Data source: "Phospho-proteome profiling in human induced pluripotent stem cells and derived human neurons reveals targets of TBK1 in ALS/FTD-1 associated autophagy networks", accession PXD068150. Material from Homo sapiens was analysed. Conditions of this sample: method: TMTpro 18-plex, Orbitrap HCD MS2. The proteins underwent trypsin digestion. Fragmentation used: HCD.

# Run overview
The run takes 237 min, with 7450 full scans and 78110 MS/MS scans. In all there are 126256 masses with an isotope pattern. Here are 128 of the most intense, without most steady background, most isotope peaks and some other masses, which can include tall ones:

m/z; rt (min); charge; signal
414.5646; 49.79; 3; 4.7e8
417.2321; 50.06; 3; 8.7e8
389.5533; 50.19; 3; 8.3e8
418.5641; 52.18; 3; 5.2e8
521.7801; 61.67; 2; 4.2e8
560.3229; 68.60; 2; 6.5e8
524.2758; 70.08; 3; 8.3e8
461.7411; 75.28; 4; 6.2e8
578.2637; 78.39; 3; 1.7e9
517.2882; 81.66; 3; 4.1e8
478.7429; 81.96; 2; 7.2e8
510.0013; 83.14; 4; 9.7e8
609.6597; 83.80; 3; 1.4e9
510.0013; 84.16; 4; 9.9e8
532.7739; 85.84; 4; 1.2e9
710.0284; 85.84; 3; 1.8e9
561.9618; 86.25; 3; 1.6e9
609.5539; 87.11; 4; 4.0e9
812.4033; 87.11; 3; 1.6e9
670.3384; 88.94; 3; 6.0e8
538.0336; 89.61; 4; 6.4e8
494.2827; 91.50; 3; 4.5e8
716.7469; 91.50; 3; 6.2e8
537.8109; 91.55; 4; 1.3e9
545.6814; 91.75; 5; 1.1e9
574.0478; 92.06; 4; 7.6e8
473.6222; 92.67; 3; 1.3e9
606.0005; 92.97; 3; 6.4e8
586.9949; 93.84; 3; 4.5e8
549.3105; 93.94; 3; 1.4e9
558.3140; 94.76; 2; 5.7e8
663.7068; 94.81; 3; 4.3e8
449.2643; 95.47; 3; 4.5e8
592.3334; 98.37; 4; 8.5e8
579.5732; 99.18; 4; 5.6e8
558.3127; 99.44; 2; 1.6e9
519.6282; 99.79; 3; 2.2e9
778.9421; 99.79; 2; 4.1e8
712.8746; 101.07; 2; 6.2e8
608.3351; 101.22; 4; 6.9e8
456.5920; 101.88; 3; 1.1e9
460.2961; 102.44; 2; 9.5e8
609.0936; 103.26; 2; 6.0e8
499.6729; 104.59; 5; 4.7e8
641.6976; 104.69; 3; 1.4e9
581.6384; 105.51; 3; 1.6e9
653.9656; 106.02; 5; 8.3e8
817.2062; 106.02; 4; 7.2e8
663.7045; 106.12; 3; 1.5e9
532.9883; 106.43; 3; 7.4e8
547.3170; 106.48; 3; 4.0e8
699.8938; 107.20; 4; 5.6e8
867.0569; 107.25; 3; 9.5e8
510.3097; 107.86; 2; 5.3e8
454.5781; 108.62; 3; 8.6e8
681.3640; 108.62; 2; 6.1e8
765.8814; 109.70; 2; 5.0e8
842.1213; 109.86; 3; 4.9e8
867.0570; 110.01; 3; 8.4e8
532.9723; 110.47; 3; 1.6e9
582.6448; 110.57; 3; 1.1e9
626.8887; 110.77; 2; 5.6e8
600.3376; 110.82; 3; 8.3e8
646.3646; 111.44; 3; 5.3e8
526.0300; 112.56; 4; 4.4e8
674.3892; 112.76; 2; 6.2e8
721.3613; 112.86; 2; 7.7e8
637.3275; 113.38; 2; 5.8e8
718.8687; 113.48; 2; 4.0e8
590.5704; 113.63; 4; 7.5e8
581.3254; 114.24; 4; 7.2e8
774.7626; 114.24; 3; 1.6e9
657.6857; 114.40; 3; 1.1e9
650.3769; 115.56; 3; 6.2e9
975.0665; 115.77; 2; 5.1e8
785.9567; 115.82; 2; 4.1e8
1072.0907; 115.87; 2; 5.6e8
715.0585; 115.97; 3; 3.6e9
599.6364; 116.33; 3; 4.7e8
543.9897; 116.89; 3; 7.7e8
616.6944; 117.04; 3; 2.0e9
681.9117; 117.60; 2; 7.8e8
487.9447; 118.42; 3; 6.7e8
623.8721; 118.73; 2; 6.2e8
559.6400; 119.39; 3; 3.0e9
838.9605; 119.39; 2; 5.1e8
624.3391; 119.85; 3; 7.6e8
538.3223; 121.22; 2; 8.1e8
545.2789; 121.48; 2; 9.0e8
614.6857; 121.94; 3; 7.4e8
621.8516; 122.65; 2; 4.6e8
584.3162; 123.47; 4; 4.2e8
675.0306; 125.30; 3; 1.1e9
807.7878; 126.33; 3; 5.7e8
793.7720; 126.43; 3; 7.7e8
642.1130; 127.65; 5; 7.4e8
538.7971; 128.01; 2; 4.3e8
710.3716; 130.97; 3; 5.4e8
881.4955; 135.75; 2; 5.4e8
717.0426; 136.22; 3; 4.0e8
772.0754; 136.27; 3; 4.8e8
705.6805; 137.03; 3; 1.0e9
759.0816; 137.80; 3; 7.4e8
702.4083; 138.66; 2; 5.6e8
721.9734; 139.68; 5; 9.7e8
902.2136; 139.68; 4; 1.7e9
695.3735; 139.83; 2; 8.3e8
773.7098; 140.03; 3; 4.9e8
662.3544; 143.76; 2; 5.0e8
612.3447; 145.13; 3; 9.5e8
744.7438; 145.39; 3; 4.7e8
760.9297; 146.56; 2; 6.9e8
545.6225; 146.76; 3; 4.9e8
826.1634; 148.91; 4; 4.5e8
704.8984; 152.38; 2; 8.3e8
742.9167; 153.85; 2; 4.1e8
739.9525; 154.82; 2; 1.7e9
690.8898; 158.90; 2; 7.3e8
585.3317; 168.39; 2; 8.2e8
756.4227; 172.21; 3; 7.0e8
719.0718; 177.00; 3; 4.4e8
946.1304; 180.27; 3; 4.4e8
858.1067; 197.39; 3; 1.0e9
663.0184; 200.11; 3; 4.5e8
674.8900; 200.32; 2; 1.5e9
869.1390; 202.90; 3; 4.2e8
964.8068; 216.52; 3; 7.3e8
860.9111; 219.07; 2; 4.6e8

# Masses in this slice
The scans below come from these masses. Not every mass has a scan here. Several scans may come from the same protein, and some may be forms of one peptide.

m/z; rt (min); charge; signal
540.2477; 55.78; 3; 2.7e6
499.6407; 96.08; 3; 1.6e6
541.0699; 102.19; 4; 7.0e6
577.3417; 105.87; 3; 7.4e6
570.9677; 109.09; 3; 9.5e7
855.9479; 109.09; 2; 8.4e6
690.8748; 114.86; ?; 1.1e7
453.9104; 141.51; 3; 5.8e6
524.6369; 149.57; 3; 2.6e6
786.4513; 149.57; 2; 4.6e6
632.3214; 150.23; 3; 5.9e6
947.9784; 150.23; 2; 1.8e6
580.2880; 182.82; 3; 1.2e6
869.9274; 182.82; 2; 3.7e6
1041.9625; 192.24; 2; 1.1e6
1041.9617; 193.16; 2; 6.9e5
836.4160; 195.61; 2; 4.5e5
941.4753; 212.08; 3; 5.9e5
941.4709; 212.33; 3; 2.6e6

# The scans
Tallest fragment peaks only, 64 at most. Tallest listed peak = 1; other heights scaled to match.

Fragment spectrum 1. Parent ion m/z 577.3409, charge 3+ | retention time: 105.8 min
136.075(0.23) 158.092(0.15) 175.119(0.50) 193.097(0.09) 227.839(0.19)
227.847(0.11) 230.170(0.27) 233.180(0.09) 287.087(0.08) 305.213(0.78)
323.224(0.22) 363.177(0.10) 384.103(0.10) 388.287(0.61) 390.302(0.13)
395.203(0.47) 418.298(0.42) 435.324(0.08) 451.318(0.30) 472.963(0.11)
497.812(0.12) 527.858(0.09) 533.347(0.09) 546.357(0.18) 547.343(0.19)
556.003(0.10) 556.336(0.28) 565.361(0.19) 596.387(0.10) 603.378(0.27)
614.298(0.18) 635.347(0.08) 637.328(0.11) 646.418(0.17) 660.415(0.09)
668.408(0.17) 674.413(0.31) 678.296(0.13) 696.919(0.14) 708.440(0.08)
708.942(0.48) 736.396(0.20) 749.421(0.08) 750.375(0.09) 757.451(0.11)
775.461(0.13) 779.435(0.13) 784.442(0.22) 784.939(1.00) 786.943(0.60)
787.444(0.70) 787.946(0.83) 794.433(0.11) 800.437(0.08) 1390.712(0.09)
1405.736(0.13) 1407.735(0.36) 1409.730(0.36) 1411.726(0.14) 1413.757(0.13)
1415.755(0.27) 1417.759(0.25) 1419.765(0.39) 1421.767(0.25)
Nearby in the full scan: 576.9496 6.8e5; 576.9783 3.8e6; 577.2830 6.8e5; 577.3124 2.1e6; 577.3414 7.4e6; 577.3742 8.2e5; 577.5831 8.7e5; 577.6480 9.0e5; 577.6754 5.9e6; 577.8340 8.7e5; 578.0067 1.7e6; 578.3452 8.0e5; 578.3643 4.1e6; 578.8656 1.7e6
Fragment matches:
175.12	y1+ +R
395.20	y3+ +GY
637.33	y5+ +IE
736.40	y6+ +V
497.81	b3++ +[TMTpro]-QK[TMTpro]E
547.34	b4++ +V
668.41	b6++ +IE
696.92	b7++ +G
158.09	y1-NH3+
136.08	Imm-Y
305.21	tag ion
Candidates, best first:
#1 [TMTpro]-QK[TMTpro]EVIEGYR - 0.90
Protein: Transforming acidic coiled-coil-containing protein 3 (TACC3, Q9Y6A5)

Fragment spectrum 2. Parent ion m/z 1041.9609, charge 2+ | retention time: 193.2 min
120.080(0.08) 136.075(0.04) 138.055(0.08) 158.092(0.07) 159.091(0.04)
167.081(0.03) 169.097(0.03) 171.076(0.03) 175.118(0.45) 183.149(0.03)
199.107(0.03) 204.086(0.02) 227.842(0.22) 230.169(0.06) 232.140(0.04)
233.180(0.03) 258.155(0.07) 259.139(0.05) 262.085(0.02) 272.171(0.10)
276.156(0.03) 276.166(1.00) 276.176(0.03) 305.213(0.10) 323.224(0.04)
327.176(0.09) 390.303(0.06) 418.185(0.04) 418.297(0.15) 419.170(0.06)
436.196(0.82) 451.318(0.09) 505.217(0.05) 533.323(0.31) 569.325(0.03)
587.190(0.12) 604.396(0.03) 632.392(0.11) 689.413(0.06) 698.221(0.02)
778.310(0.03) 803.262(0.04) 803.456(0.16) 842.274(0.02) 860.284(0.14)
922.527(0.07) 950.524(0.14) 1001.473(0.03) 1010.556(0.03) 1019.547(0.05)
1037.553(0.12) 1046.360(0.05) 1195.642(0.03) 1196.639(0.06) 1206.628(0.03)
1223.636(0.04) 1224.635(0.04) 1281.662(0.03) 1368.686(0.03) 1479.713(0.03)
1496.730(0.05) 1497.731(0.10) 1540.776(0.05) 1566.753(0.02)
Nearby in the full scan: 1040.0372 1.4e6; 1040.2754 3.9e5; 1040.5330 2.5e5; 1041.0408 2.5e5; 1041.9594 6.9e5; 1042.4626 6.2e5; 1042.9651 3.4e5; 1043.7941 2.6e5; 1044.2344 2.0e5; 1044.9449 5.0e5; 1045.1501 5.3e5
Fragment matches:
175.12	y1+ +R
276.17	y2+ +T
436.20	y3+ +C[Carbamidomethyl]
587.19	y4+ +C[Trioxidation]
803.26	y6+ +SE
860.28	y7+ +G
1046.36	y8+ +W
418.30	b1+ +[TMTpro]-L
533.32	b2+ +D
632.39	b3+ +V
689.41	b4+ +G
803.46	b5+ +N
950.52	b6+ +F
1037.55	b7+ +S
1223.64	b8+ +W
1496.73	b11+ +GSE
158.09	y1-NH3+
258.16	y2-H2O+
259.14	y2-NH3+
418.19	y3-H2O+
419.17	y3-NH3+
698.22	y5-H2O+
842.27	y7-H2O+
1019.55	b7-H2O+
1479.71	b11-NH3+
390.30	a1+
604.40	a3+
922.53	a6+
1195.64	a8+
262.09	int. C[Carbamidomethyl]T
120.08	Imm-F
159.09	Imm-W
305.21	tag ion
1224.64	b8+ isotope
Candidates, best first:
#1 [TMTpro]-LDVGNFSWGSEC[Trioxidation]C[Carbamidomethyl]TR - 0.90
Protein: Small ribosomal subunit protein eS8 (RPS8, P62241)

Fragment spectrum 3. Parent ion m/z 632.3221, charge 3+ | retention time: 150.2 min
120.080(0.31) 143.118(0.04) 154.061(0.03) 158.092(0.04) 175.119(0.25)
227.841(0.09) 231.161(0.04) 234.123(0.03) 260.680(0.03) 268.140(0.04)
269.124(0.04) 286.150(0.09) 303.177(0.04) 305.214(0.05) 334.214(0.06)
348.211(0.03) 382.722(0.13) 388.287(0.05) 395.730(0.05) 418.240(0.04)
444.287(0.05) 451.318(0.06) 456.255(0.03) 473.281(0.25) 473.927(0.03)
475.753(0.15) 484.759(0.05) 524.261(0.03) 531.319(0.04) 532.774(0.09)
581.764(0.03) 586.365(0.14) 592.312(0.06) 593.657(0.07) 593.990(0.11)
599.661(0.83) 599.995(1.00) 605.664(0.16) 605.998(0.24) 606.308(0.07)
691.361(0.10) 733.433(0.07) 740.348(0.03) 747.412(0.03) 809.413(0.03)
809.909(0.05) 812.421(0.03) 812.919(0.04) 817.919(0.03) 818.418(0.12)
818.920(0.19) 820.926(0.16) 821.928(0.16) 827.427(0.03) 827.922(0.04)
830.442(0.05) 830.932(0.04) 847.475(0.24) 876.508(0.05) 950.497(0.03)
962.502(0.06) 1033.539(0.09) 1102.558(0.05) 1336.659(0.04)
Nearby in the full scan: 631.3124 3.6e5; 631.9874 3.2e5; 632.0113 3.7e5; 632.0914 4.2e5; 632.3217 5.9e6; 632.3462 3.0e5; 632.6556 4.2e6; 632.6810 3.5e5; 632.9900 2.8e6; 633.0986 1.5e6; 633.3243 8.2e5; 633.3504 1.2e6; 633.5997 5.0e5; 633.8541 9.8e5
Fragment matches:
175.12	y1+ +R
303.18	y2+ +Q
473.28	y4+ +GI
586.37	y5+ +I
733.43	y6+ +F
847.48	y7+ +N
962.50	y8+ +D
1033.54	y9+ +A
231.16	b1++ +[TMTpro]-R
348.21	b3++ +SF
581.76	b7++
740.35	b10++ +FIG
158.09	y1-NH3+
286.15	y2-NH3+
456.26	y4-NH3+
830.44	y7-NH3+
1102.56	y10-H3PO4+
1336.66	y12-H3PO4+
531.32	b2-NH3+
382.72	b4-H3PO4++
418.24	b5-H3PO4++
950.50	b6-H3PO4+
475.75	b6-H3PO4++
532.77	b7-H3PO4++
606.31	b8-H3PO4++
691.36	b10-H3PO4++
599.66	p-H3PO4+++
120.08	Imm-F
305.21	tag ion
600.00	p-H3PO4+++ isotope
Candidates, best first:
#1 [TMTpro]-RSFS[Phospho]ADNFIGIQR - 0.99
Protein: Cyclin-Y-like protein 1 (CCNYL1, Q8N7R7)

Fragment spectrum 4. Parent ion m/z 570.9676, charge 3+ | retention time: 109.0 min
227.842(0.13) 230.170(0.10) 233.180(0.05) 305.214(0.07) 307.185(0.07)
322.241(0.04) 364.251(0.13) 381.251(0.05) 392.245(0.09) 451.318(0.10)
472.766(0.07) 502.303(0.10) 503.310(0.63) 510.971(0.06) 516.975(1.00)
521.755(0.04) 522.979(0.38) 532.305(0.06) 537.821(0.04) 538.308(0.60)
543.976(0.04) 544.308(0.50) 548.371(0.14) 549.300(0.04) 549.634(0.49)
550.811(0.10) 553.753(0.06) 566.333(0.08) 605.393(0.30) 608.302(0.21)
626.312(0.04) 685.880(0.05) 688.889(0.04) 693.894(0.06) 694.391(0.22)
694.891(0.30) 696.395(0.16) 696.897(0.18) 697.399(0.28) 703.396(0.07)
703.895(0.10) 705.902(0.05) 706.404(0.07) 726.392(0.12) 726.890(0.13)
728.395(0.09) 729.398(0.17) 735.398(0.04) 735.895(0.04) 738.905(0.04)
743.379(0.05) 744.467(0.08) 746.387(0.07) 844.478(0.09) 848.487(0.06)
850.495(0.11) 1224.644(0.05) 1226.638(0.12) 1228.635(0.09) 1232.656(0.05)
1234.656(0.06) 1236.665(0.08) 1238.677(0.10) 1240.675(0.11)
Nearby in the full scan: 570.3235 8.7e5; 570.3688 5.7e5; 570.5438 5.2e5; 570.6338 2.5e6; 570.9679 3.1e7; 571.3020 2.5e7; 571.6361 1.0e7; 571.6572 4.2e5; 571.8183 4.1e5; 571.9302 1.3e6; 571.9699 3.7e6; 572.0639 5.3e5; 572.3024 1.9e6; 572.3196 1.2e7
Fragment matches:
451.32	y1+ +K[TMTpro]
548.37	y2+ +P
605.39	y3+ +G
381.25	y4++ +R
503.31	y6++ +PF
392.25	b1+ +[TMTpro]-S
553.75	b6++
744.47	y4-NH3+
537.82	y7-H3PO4++
608.30	b3-H3PO4+
364.25	a1+
538.31	p-H3PO4+++
549.63	p-CH4SO+++
305.21	tag ion
Candidates, best first:
#1 [TMTpro]-SM[Oxidation]S[Phospho]PFRGPK[TMTpro] - 0.99
Protein: Membrane-associated tyrosine- and threonine-specific cdc2-inhibitory kinase (PKMYT1, Q99640)

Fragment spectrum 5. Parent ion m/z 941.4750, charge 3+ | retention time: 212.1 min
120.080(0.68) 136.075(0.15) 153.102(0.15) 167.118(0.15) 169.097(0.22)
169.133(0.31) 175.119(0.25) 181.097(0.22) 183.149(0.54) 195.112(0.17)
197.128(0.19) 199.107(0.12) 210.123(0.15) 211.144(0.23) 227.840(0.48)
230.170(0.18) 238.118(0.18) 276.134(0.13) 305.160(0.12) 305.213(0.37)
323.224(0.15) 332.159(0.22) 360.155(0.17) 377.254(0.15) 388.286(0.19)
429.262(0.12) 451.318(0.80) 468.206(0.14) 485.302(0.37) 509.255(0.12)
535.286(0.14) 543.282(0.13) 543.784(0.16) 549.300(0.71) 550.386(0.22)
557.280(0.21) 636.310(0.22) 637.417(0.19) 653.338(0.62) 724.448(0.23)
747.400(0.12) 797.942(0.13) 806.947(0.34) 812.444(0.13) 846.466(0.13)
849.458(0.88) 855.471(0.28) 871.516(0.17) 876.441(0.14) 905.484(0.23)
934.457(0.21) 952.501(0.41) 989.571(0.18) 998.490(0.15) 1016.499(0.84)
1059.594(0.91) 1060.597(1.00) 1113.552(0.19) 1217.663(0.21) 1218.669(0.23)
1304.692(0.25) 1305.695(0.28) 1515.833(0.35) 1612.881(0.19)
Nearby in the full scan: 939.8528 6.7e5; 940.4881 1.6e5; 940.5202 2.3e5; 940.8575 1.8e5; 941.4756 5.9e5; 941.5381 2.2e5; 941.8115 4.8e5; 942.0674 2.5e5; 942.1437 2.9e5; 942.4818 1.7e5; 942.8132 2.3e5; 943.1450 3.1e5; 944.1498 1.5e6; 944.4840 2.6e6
Fragment matches:
175.12	y1+ +R
653.34	y5+
849.46	y7+ +PV
1059.59	y9+ +PI
1217.66	y11+ +GT
1304.69	y12+ +S
549.30	b2+ +[TMTpro]-PM[Oxidation]
747.40	b4+ +PT
876.44	b5+ +E
305.16	y2-NH3+
636.31	y5-NH3+
846.47	y16-NH3++
485.30	b2-CH4SO+
812.44	b5-CH4SO+
1016.50	b7-H3PO4+
1113.55	b8-H3PO4+
332.16	int. PAY
120.08	Imm-F
136.08	Imm-Y
305.21	tag ion
1060.60	y9+ isotope
1218.67	y11+ isotope
1305.70	y12+ isotope
Candidates, best first:
#1 [TMTpro]-PM[Oxidation]PTEGT[Phospho]PPPLSGTPIPVPAYFR - 0.99
Protein: Membrane-associated tyrosine- and threonine-specific cdc2-inhibitory kinase (PKMYT1, Q99640)

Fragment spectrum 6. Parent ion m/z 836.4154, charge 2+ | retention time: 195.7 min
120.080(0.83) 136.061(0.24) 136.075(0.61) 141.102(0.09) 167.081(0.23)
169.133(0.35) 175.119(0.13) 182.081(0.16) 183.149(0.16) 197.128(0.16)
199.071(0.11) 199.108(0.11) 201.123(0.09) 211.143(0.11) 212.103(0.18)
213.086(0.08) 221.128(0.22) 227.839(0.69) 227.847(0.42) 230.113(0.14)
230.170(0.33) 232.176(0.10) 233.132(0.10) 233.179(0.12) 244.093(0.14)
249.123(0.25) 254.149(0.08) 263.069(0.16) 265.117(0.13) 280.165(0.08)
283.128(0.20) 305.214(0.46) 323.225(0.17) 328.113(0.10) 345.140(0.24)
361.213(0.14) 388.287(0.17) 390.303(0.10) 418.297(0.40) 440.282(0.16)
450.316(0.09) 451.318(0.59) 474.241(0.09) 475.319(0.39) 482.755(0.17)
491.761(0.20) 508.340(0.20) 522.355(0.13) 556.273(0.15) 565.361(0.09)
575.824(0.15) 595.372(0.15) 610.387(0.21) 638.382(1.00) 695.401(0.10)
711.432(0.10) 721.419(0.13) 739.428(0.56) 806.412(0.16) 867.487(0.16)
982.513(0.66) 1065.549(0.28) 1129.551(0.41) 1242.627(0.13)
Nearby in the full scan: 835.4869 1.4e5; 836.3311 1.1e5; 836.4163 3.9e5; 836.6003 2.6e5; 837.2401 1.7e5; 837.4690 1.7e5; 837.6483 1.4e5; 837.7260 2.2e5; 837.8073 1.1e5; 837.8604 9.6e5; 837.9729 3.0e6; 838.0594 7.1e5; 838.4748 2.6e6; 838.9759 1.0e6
Fragment matches:
182.08	y1+ +Y
283.13	y2+ +T
418.30	b1+ +[TMTpro]-L
475.32	b2+ +G
638.38	b3+ +Y
739.43	b4+ +T
867.49	b5+ +Q
982.51	b6+ +D
1129.55	b7+ +M[Oxidation]
1242.63	b8+ +I
265.12	y2-H2O+
721.42	b4-H2O+
1065.55	b7-CH4SO+
390.30	a1+
610.39	a3+
711.43	a4+
212.10	int. TQ-H2O
221.13	int. FT-CO
230.11	int. TQ
244.09	int. QD
249.12	int. FT
263.07	int. DM[Oxidation]
345.14	int. TQD
120.08	Imm-F
136.08	Imm-Y
305.21	tag ion
Candidates, best first:
#1 [TMTpro]-LGYTQDM[Oxidation]IFTY - 0.99
Protein: NADH-cytochrome b5 reductase 2 (CYB5R2, Q6BCY4)

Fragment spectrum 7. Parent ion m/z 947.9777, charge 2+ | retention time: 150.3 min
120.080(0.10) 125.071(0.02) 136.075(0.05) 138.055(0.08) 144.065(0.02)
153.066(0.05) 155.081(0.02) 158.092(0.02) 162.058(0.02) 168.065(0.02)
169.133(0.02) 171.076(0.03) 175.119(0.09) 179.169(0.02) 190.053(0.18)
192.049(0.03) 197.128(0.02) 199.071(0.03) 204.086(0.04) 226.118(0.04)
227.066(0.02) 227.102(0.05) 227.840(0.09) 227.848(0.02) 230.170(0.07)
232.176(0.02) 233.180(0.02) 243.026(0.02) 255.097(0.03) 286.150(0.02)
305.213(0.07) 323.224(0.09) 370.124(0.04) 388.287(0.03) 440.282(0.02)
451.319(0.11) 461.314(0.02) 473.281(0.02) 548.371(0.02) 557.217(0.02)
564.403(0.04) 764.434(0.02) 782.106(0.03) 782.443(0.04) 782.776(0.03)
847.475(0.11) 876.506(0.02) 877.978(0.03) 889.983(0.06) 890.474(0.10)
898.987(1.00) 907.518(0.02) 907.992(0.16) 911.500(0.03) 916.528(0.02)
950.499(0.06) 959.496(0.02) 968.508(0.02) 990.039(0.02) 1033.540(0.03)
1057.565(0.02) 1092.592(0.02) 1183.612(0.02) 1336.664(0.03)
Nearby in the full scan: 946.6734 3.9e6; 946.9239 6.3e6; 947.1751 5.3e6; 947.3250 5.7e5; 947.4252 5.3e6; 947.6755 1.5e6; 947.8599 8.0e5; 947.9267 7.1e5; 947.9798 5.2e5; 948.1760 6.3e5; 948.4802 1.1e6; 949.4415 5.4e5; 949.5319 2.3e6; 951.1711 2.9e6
Fragment matches:
175.12	y1+ +R
473.28	y4+ +GIQ
847.48	y7+ +NFI
1033.54	y9+ +AD
461.31	b1+ +[TMTpro]-R
158.09	y1-NH3+
286.15	y2-NH3+
1336.66	y12-H3PO4+
764.43	b4-H3PO4+
950.50	b6-H3PO4+
898.99	p-H3PO4++
120.08	Imm-F
305.21	tag ion
Candidates, best first:
#1 [TMTpro]-RSFS[Phospho]ADNFIGIQR - 0.45
#2 [TMTpro]-RS[Phospho]FSADNFIGIQR - 0.40
Localization is not certain.
Protein: Cyclin-Y-like protein 1 (CCNYL1, Q8N7R7)

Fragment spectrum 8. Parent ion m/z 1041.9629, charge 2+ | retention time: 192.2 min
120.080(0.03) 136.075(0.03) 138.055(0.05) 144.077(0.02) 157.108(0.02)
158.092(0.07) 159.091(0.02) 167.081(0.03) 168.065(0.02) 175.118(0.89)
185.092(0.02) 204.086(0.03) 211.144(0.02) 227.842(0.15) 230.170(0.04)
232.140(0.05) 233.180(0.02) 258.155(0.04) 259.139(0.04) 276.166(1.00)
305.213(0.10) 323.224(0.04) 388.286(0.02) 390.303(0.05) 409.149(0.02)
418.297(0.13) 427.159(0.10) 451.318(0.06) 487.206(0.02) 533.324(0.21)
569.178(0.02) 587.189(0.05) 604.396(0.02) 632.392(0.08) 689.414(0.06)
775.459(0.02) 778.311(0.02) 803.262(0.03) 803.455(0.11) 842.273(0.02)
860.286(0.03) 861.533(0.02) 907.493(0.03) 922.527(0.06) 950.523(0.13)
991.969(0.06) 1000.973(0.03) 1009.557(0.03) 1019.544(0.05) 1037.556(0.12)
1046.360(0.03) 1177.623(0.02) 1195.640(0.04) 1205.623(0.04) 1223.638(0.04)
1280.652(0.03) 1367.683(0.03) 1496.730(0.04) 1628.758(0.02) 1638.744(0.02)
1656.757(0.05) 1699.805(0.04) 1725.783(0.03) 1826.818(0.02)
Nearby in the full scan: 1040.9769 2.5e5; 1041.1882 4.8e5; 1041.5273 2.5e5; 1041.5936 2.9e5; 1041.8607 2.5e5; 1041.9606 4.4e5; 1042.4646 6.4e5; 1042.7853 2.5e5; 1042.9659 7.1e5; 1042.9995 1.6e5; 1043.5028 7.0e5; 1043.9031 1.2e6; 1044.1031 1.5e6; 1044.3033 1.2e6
Same precursor as scan 2. A modification may sit on another residue here, which would move the fragments between the two sites. The peaks in common include that scan's b8+, b11+, y1+, y2+, y4+, y6+, y7+ and y8+.
Fragment matches:
175.12	y1+ +R
276.17	y2+ +T
427.16	y3+ +C[Trioxidation]
587.19	y4+ +C[Carbamidomethyl]
803.26	y6+ +SE
860.29	y7+ +G
1046.36	y8+ +W
418.30	b1+ +[TMTpro]-L
533.32	b2+ +D
632.39	b3+ +V
689.41	b4+ +G
803.46	b5+ +N
950.52	b6+ +F
1037.56	b7+ +S
1223.64	b8+ +W
1280.65	b9+ +G
1367.68	b10+ +S
1496.73	b11+ +E
1656.76	b12+ +C[Carbamidomethyl]
157.11	y1-H2O+
158.09	y1-NH3+
258.16	y2-H2O+
259.14	y2-NH3+
409.15	y3-H2O+
569.18	y4-H2O+
842.27	y7-H2O+
1019.54	b7-H2O+
1205.62	b8-H2O+
1638.74	b12-H2O+
390.30	a1+
604.40	a3+
775.46	a5+
922.53	a6+
1009.56	a7+
1195.64	a8+
1628.76	a12+
120.08	Imm-F
159.09	Imm-W
305.21	tag ion
Candidates, best first:
#1 [TMTpro]-LDVGNFSWGSEC[Carbamidomethyl]C[Trioxidation]TR - 0.90
Protein: Small ribosomal subunit protein eS8 (RPS8, P62241)

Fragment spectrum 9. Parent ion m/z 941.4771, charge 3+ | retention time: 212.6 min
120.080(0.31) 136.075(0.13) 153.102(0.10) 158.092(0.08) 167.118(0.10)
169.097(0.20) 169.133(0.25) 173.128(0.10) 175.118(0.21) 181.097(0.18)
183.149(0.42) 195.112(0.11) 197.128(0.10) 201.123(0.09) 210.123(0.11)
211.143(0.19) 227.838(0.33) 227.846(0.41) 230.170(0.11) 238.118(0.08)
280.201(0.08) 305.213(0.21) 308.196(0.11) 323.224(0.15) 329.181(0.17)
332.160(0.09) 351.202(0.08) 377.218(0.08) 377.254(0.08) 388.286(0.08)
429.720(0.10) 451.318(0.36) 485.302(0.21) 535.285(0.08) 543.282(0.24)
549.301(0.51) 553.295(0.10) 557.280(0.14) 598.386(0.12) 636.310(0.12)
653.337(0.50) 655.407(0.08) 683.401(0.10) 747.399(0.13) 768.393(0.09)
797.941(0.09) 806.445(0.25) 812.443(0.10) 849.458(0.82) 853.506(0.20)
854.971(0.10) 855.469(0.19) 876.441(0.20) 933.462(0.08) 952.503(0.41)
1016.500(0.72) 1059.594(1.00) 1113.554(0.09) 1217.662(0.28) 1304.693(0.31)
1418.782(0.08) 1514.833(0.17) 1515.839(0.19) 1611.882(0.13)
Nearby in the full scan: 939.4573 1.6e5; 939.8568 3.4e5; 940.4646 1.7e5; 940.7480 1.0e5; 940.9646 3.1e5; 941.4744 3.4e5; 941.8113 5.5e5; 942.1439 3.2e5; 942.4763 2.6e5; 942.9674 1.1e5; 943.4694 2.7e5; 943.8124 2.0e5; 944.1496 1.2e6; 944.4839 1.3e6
Same precursor as scan 5. Recurring here: scan 5's b4+, b5+, y1+, y5+, y7+, y9+, y11+ and y12+.
Fragment matches:
175.12	y1+ +R
653.34	y5+
849.46	y7+ +PV
1059.59	y9+ +PI
1217.66	y11+ +GT
1304.69	y12+ +S
1514.83	y14+ +PL
1611.88	y15+ +P
806.45	y15++
854.97	y16++ +P
549.30	b2+ +[TMTpro]-PM[Oxidation]
747.40	b4+ +PT
876.44	b5+ +E
933.46	b6+ +G
158.09	y1-NH3+
636.31	y5-NH3+
485.30	b2-CH4SO+
683.40	b4-CH4SO+
812.44	b5-CH4SO+
1016.50	b7-H3PO4+
1113.55	b8-H3PO4+
167.12	int. PP-CO
169.10	int. PA
169.13	int. PV-CO
173.13	int. LS-CO
183.15	int. PL-CO
195.11	int. PP
197.13	int. PV
201.12	int. LS
211.14	int. PL
308.20	int. PPL
332.16	int. PAY
553.30	int. PPLSGT
120.08	Imm-F
136.08	Imm-Y
305.21	tag ion
855.47	y16++ isotope
1515.84	y14+ isotope
Candidates, best first:
#1 [TMTpro]-PM[Oxidation]PTEGT[Phospho]PPPLSGTPIPVPAYFR - 0.99
Protein: Membrane-associated tyrosine- and threonine-specific cdc2-inhibitory kinase (PKMYT1, Q99640)

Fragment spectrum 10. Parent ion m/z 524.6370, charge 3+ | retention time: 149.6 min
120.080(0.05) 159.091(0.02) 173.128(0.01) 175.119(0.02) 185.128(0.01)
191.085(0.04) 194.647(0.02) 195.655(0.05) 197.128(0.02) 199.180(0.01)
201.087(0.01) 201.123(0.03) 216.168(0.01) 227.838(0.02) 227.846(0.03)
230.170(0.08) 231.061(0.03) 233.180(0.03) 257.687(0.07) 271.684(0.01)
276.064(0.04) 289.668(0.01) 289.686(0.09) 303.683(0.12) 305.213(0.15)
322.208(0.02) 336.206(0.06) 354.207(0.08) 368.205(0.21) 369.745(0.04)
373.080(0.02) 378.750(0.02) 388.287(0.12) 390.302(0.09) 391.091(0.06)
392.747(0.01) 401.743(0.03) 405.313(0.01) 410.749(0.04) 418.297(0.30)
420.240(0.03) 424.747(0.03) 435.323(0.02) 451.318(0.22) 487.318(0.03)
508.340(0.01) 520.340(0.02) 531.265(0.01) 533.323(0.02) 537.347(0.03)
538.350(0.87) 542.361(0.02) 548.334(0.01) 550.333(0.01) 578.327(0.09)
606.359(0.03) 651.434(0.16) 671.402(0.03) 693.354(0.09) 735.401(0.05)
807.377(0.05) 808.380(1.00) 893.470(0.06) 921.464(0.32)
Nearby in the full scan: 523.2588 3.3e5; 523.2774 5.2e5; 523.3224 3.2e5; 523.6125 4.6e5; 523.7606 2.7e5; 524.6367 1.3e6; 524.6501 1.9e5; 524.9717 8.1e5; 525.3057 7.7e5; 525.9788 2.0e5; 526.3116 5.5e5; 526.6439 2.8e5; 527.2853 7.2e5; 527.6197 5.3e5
Fragment matches:
451.32	y1+ +K[TMTpro]
538.35	y2+ +S
651.43	y3+ +I
418.30	b1+ +[TMTpro]-I
578.33	b2+ +C[Carbamidomethyl]
693.35	b3+ +D
808.38	b4+ +D
921.46	b5+ +L
520.34	y2-H2O+
390.30	a1+
550.33	a2+
893.47	a5+
173.13	int. IS-CO
201.12	int. IS
231.06	int. DD
276.06	int. C[Carbamidomethyl]D
391.09	int. C[Carbamidomethyl]DD
305.21	tag ion
Candidates, best first:
#1 [TMTpro]-IC[Carbamidomethyl]DDLISK[TMTpro] - 0.99
Protein: Transforming acidic coiled-coil-containing protein 3 (TACC3, Q9Y6A5)

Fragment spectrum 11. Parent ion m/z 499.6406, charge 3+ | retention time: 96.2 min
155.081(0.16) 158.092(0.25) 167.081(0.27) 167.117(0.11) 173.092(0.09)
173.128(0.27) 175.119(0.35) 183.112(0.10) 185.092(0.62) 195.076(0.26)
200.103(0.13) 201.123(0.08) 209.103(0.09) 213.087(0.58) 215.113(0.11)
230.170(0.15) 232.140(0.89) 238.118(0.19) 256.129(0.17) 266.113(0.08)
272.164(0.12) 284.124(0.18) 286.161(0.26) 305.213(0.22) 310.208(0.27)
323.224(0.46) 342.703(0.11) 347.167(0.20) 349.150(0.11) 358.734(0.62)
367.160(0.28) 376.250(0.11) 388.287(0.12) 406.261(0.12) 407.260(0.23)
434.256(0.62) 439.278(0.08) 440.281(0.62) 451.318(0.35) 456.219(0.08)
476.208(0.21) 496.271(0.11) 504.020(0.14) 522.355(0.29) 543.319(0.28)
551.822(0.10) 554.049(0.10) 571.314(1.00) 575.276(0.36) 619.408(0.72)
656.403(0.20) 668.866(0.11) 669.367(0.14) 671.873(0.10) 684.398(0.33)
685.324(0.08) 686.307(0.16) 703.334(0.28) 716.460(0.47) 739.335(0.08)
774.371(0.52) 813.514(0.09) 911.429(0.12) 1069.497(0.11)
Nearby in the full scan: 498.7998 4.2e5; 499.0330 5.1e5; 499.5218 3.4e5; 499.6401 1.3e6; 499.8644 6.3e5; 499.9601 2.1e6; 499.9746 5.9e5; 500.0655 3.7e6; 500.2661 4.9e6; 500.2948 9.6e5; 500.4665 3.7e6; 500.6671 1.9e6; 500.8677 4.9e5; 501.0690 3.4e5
Fragment matches:
451.32	y1+ +K[TMTpro]
522.36	y2+ +A
619.41	y3+ +P
310.21	y3++
716.46	y4+ +P
358.73	y4++
813.51	y5+ +P
407.26	y5++
434.26	b1+ +[TMTpro]-E
571.31	b2+ +H
286.16	b2++
684.40	b3+ +L
342.70	b3++
406.26	a1+
543.32	a2+
656.40	a3+
305.21	tag ion
Candidates, best first:
#1 [TMTpro]-EHLPPPAK[TMTpro] - 0.99
Protein: NADH-cytochrome b5 reductase 2 (CYB5R2, Q6BCY4)

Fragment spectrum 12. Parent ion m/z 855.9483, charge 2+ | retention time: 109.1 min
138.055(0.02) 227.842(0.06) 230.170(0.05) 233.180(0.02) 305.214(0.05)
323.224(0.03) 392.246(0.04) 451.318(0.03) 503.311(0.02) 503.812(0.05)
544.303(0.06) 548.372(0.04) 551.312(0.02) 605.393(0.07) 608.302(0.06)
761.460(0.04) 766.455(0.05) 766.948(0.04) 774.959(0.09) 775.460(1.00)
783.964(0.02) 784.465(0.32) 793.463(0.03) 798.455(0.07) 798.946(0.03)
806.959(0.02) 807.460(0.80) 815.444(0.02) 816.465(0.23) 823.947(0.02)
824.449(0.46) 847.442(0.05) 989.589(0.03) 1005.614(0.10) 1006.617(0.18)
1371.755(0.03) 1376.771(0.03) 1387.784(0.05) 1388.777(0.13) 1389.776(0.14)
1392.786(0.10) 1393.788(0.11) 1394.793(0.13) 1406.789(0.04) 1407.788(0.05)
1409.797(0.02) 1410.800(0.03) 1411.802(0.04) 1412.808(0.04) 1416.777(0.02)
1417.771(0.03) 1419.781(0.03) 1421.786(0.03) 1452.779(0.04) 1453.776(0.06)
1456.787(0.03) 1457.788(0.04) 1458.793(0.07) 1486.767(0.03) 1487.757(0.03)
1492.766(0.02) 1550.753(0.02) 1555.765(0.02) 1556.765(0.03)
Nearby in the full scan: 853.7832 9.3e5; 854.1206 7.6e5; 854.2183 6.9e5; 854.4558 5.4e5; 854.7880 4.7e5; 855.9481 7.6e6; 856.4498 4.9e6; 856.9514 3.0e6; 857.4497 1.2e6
Same neutral mass as scan 4, at another charge and at about the same time. Recurring here: scan 4's b1+, y1+, y2+, y3+ and y6++.
Fragment matches:
451.32	y1+ +K[TMTpro]
548.37	y2+ +P
605.39	y3+ +G
1005.61	y6+ +PFR
503.31	y6++
392.25	b1+ +[TMTpro]-S
608.30	b3-H3PO4+
806.96	p-H3PO4++
823.95	p-CH4SO++
305.21	tag ion
Candidates, best first:
#1 [TMTpro]-SM[Oxidation]S[Phospho]PFRGPK[TMTpro] - 0.85
#2 another sequence or form - 0.15
Protein: Membrane-associated tyrosine- and threonine-specific cdc2-inhibitory kinase (PKMYT1, Q99640)

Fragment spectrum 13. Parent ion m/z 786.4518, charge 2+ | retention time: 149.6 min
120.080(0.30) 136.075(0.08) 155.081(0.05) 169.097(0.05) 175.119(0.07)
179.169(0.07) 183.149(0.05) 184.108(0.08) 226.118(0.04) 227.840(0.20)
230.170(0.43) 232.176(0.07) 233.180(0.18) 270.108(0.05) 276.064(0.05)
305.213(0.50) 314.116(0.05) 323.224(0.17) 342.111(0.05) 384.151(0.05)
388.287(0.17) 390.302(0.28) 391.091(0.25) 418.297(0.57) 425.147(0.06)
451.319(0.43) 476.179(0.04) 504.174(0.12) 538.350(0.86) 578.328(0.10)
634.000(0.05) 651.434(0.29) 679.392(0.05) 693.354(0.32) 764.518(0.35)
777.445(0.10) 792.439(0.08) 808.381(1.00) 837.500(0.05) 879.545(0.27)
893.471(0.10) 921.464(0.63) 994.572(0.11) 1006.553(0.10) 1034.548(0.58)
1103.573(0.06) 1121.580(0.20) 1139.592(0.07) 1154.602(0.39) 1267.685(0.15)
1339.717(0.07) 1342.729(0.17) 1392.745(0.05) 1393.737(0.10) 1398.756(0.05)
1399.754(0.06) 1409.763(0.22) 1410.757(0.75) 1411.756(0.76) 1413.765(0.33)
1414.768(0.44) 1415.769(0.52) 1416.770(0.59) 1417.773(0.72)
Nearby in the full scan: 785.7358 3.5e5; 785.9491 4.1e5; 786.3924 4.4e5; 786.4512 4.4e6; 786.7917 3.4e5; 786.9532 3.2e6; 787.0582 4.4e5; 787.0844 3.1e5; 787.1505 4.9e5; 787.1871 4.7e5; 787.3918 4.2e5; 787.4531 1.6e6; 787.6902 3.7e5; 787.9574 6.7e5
Same neutral mass as scan 10, in a different charge state and at about the same time. Shared peaks include scan 10's b1+, b2+, b3+, b4+, b5+, y1+, y2+ and y3+.
Fragment matches:
451.32	y1+ +K[TMTpro]
538.35	y2+ +S
651.43	y3+ +I
764.52	y4+ +L
879.55	y5+ +D
994.57	y6+ +D
1154.60	y7+ +C[Carbamidomethyl]
418.30	b1+ +[TMTpro]-I
578.33	b2+ +C[Carbamidomethyl]
693.35	b3+ +D
808.38	b4+ +D
921.46	b5+ +L
1034.55	b6+ +I
1121.58	b7+ +S
1103.57	b7-H2O+
390.30	a1+
893.47	a5+
1006.55	a6+
777.45	p-H2O++
276.06	int. C[Carbamidomethyl]D
391.09	int. C[Carbamidomethyl]DD
504.17	int. C[Carbamidomethyl]DDL
305.21	tag ion
Candidates, best first:
#1 [TMTpro]-IC[Carbamidomethyl]DDLISK[TMTpro] - 0.99
Protein: Transforming acidic coiled-coil-containing protein 3 (TACC3, Q9Y6A5)

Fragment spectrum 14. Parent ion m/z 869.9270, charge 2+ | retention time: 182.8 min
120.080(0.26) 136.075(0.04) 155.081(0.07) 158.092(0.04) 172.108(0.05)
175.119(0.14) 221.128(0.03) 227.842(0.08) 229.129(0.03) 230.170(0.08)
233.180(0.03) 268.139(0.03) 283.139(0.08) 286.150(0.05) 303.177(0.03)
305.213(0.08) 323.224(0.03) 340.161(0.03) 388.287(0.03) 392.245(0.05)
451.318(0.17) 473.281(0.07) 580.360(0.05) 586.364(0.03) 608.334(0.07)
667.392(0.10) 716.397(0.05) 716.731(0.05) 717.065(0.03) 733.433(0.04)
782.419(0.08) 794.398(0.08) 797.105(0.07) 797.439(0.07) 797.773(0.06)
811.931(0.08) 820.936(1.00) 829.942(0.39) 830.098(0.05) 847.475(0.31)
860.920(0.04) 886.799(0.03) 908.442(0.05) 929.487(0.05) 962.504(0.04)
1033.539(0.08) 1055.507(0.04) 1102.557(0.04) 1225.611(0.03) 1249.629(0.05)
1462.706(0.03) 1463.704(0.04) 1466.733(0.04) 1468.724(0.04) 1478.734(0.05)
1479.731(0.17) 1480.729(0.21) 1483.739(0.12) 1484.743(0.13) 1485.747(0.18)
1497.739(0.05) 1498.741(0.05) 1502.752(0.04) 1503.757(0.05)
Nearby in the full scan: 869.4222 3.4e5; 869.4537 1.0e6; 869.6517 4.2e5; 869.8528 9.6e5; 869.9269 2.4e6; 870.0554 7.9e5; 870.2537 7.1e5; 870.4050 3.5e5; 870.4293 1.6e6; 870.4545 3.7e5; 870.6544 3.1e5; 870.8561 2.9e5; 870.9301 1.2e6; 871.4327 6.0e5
Against scan 3, this peptide measures about 156.11 Da lighter. The peaks in common include scan 3's y1+, y2+, y4+, y5+, y6+, y7+, y8+ and y9+.
Fragment matches:
175.12	y1+ +R
303.18	y2+ +Q
473.28	y4+ +GI
586.36	y5+ +I
733.43	y6+ +F
847.48	y7+ +N
962.50	y8+ +D
1033.54	y9+ +A
392.25	b1+ +[TMTpro]-S
158.09	y1-NH3+
286.15	y2-NH3+
1102.56	y10-H3PO4+
1249.63	y11-H3PO4+
608.33	b3-H3PO4+
794.40	b5-H3PO4+
908.44	b6-H3PO4+
1055.51	b7-H3PO4+
1225.61	b9-H3PO4+
820.94	p-H3PO4++
860.92	p-H2O++
120.08	Imm-F
305.21	tag ion
Candidates, best first:
#1 [TMTpro]-SFS[Phospho]ADNFIGIQR - 0.99
Protein: Cyclin-Y-like protein 1 (CCNYL1, Q8N7R7)

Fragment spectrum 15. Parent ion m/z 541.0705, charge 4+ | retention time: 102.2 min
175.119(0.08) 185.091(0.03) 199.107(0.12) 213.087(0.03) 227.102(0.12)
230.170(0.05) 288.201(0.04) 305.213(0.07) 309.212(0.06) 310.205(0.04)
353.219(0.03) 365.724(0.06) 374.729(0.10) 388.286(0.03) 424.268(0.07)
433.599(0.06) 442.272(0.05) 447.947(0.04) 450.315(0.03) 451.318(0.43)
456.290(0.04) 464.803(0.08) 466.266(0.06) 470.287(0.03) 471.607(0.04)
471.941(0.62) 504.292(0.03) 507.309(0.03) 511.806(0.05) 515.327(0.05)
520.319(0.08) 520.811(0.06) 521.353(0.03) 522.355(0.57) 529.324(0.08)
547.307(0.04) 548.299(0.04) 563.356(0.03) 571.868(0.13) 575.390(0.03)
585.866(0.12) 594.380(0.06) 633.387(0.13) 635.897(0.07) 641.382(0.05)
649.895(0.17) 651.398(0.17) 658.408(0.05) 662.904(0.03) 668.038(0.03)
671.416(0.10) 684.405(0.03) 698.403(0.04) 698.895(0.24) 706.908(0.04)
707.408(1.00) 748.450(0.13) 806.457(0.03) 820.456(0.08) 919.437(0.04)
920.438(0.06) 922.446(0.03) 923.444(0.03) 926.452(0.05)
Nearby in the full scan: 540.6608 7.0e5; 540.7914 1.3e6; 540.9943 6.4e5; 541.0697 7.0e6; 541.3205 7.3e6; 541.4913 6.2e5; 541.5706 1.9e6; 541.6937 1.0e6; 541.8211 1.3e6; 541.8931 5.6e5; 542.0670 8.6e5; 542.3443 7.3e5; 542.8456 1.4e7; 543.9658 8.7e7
Fragment matches:
451.32	y1+ +K[TMTpro]
522.36	y2+ +A
651.40	y3+ +E
748.45	y4+ +P
374.73	y4++
309.21	b2++ +[TMTpro]-RR
529.32	b6++
353.22	b6+++
585.87	b7++ +L
649.90	b8++ +Q
433.60	b8+++
707.41	b9++ +D
471.94	b9+++
504.29	b10+++ +P
820.46	b11++ +E
547.31	b11+++
633.39	y3-H2O+
365.72	y4-H2O++
470.29	b5-NH3++
520.32	b6-H2O++
520.81	b6-NH3++
641.38	b8-NH3++
698.40	b9-H2O++
698.90	b9-NH3++
185.09	int. DP-CO
199.11	int. EP-CO
213.09	int. DP
227.10	int. EP
305.21	tag ion
Candidates, best first:
#1 [TMTpro]-RREPITLQDPEAK[TMTpro] - 0.99
Protein: NADH-cytochrome b5 reductase 2 (CYB5R2, Q6BCY4)

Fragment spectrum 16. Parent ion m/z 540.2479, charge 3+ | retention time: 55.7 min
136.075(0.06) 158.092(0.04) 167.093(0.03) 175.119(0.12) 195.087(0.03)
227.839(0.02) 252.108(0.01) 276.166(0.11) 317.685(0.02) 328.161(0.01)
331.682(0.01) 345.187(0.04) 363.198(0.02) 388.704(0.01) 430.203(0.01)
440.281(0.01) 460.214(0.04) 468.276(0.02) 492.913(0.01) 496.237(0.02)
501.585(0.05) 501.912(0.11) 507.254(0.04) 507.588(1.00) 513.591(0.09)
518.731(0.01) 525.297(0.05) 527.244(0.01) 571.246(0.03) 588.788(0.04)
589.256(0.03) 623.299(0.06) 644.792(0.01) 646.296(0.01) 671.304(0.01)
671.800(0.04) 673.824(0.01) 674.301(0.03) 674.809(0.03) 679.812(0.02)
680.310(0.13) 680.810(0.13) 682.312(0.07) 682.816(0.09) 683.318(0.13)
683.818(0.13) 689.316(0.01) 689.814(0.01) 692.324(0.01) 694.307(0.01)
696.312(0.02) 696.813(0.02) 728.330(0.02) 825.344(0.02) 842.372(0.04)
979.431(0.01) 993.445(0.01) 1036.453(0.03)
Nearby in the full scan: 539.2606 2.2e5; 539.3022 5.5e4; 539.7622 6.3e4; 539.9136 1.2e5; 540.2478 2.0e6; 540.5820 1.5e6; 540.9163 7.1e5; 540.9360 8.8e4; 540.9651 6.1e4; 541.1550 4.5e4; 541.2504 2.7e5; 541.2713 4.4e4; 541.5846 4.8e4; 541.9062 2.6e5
Fragment matches:
175.12	y1+ +R
276.17	y2+ +T
468.28	b1+ +[TMTpro]-Y
525.30	b2+ +G
331.68	b3++ +H
388.70	b4++ +N
588.79	b7++ +RED
158.09	y1-NH3+
345.19	y3-H3PO4+
460.21	y4-H3PO4+
589.26	y5-H3PO4+
430.20	y7-H3PO4++
527.24	y9-H3PO4++
623.30	b8-H3PO4++
673.82	b9-H3PO4++
440.28	a1+
507.59	p-H3PO4+++
167.09	int. GH-CO
195.09	int. GH
252.11	int. HN
136.08	Imm-Y
Candidates, best first:
#1 [TMTpro]-YGHNREDS[Phospho]TR - 0.99
Protein: G-protein coupled receptor-associated protein LMBRD2 (LMBRD2, Q68DH5)

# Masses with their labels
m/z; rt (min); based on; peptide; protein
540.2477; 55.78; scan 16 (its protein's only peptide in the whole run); [TMTpro]-YGHNREDS[Phospho]TR; LMBRD2 (rests on one peptide)
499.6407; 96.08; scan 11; [TMTpro]-EHLPPPAK[TMTpro]; CYB5R2
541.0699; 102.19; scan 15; [TMTpro]-RREPITLQDPEAK[TMTpro]; CYB5R2
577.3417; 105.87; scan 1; [TMTpro]-QK[TMTpro]EVIEGYR; TACC3
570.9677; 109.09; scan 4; [TMTpro]-SM[Oxidation]S[Phospho]PFRGPK[TMTpro]; PKMYT1
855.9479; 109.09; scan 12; [TMTpro]-SM[Oxidation]S[Phospho]PFRGPK[TMTpro]; PKMYT1
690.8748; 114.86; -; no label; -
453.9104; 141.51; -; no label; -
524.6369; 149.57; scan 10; [TMTpro]-IC[Carbamidomethyl]DDLISK[TMTpro]; TACC3
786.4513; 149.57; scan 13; [TMTpro]-IC[Carbamidomethyl]DDLISK[TMTpro]; TACC3
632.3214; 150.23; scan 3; [TMTpro]-RSFS[Phospho]ADNFIGIQR; CCNYL1
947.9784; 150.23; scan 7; [TMTpro]-RSFS[Phospho]ADNFIGIQR (site uncertain); CCNYL1
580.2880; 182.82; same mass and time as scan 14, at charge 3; [TMTpro]-SFS[Phospho]ADNFIGIQR; CCNYL1
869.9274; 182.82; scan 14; [TMTpro]-SFS[Phospho]ADNFIGIQR; CCNYL1
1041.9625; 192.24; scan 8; [TMTpro]-LDVGNFSWGSEC[Carbamidomethyl]C[Trioxidation]TR; RPS8
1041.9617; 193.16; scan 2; [TMTpro]-LDVGNFSWGSEC[Trioxidation]C[Carbamidomethyl]TR; RPS8
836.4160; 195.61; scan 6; [TMTpro]-LGYTQDM[Oxidation]IFTY; CYB5R2
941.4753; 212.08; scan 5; [TMTpro]-PM[Oxidation]PTEGT[Phospho]PPPLSGTPIPVPAYFR; PKMYT1
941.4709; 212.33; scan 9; [TMTpro]-PM[Oxidation]PTEGT[Phospho]PPPLSGTPIPVPAYFR; PKMYT1

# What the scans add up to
- Scans 1, 10 and 13: 2 peptides of Transforming acidic coiled-coil-containing protein 3 (TACC3, Q9Y6A5). These scans cover residues 732-740 and 827-834 of its 838 residues.
- Scans 3, 7 and 14: 2 peptides of Cyclin-Y-like protein 1 (CCNYL1, Q8N7R7). These scans cover residues 341-353 of its 359 residues.
- Scans 4, 5, 9 and 12: 2 peptides of Membrane-associated tyrosine- and threonine-specific cdc2-inhibitory kinase (PKMYT1, Q99640). These scans cover residues 11-33 and 141-149 of its 499 residues.
- Scans 6, 11 and 15: 3 peptides of NADH-cytochrome b5 reductase 2 (CYB5R2, Q6BCY4). These scans cover residues 5-17, 235-242 and 266-276 of its 276 residues.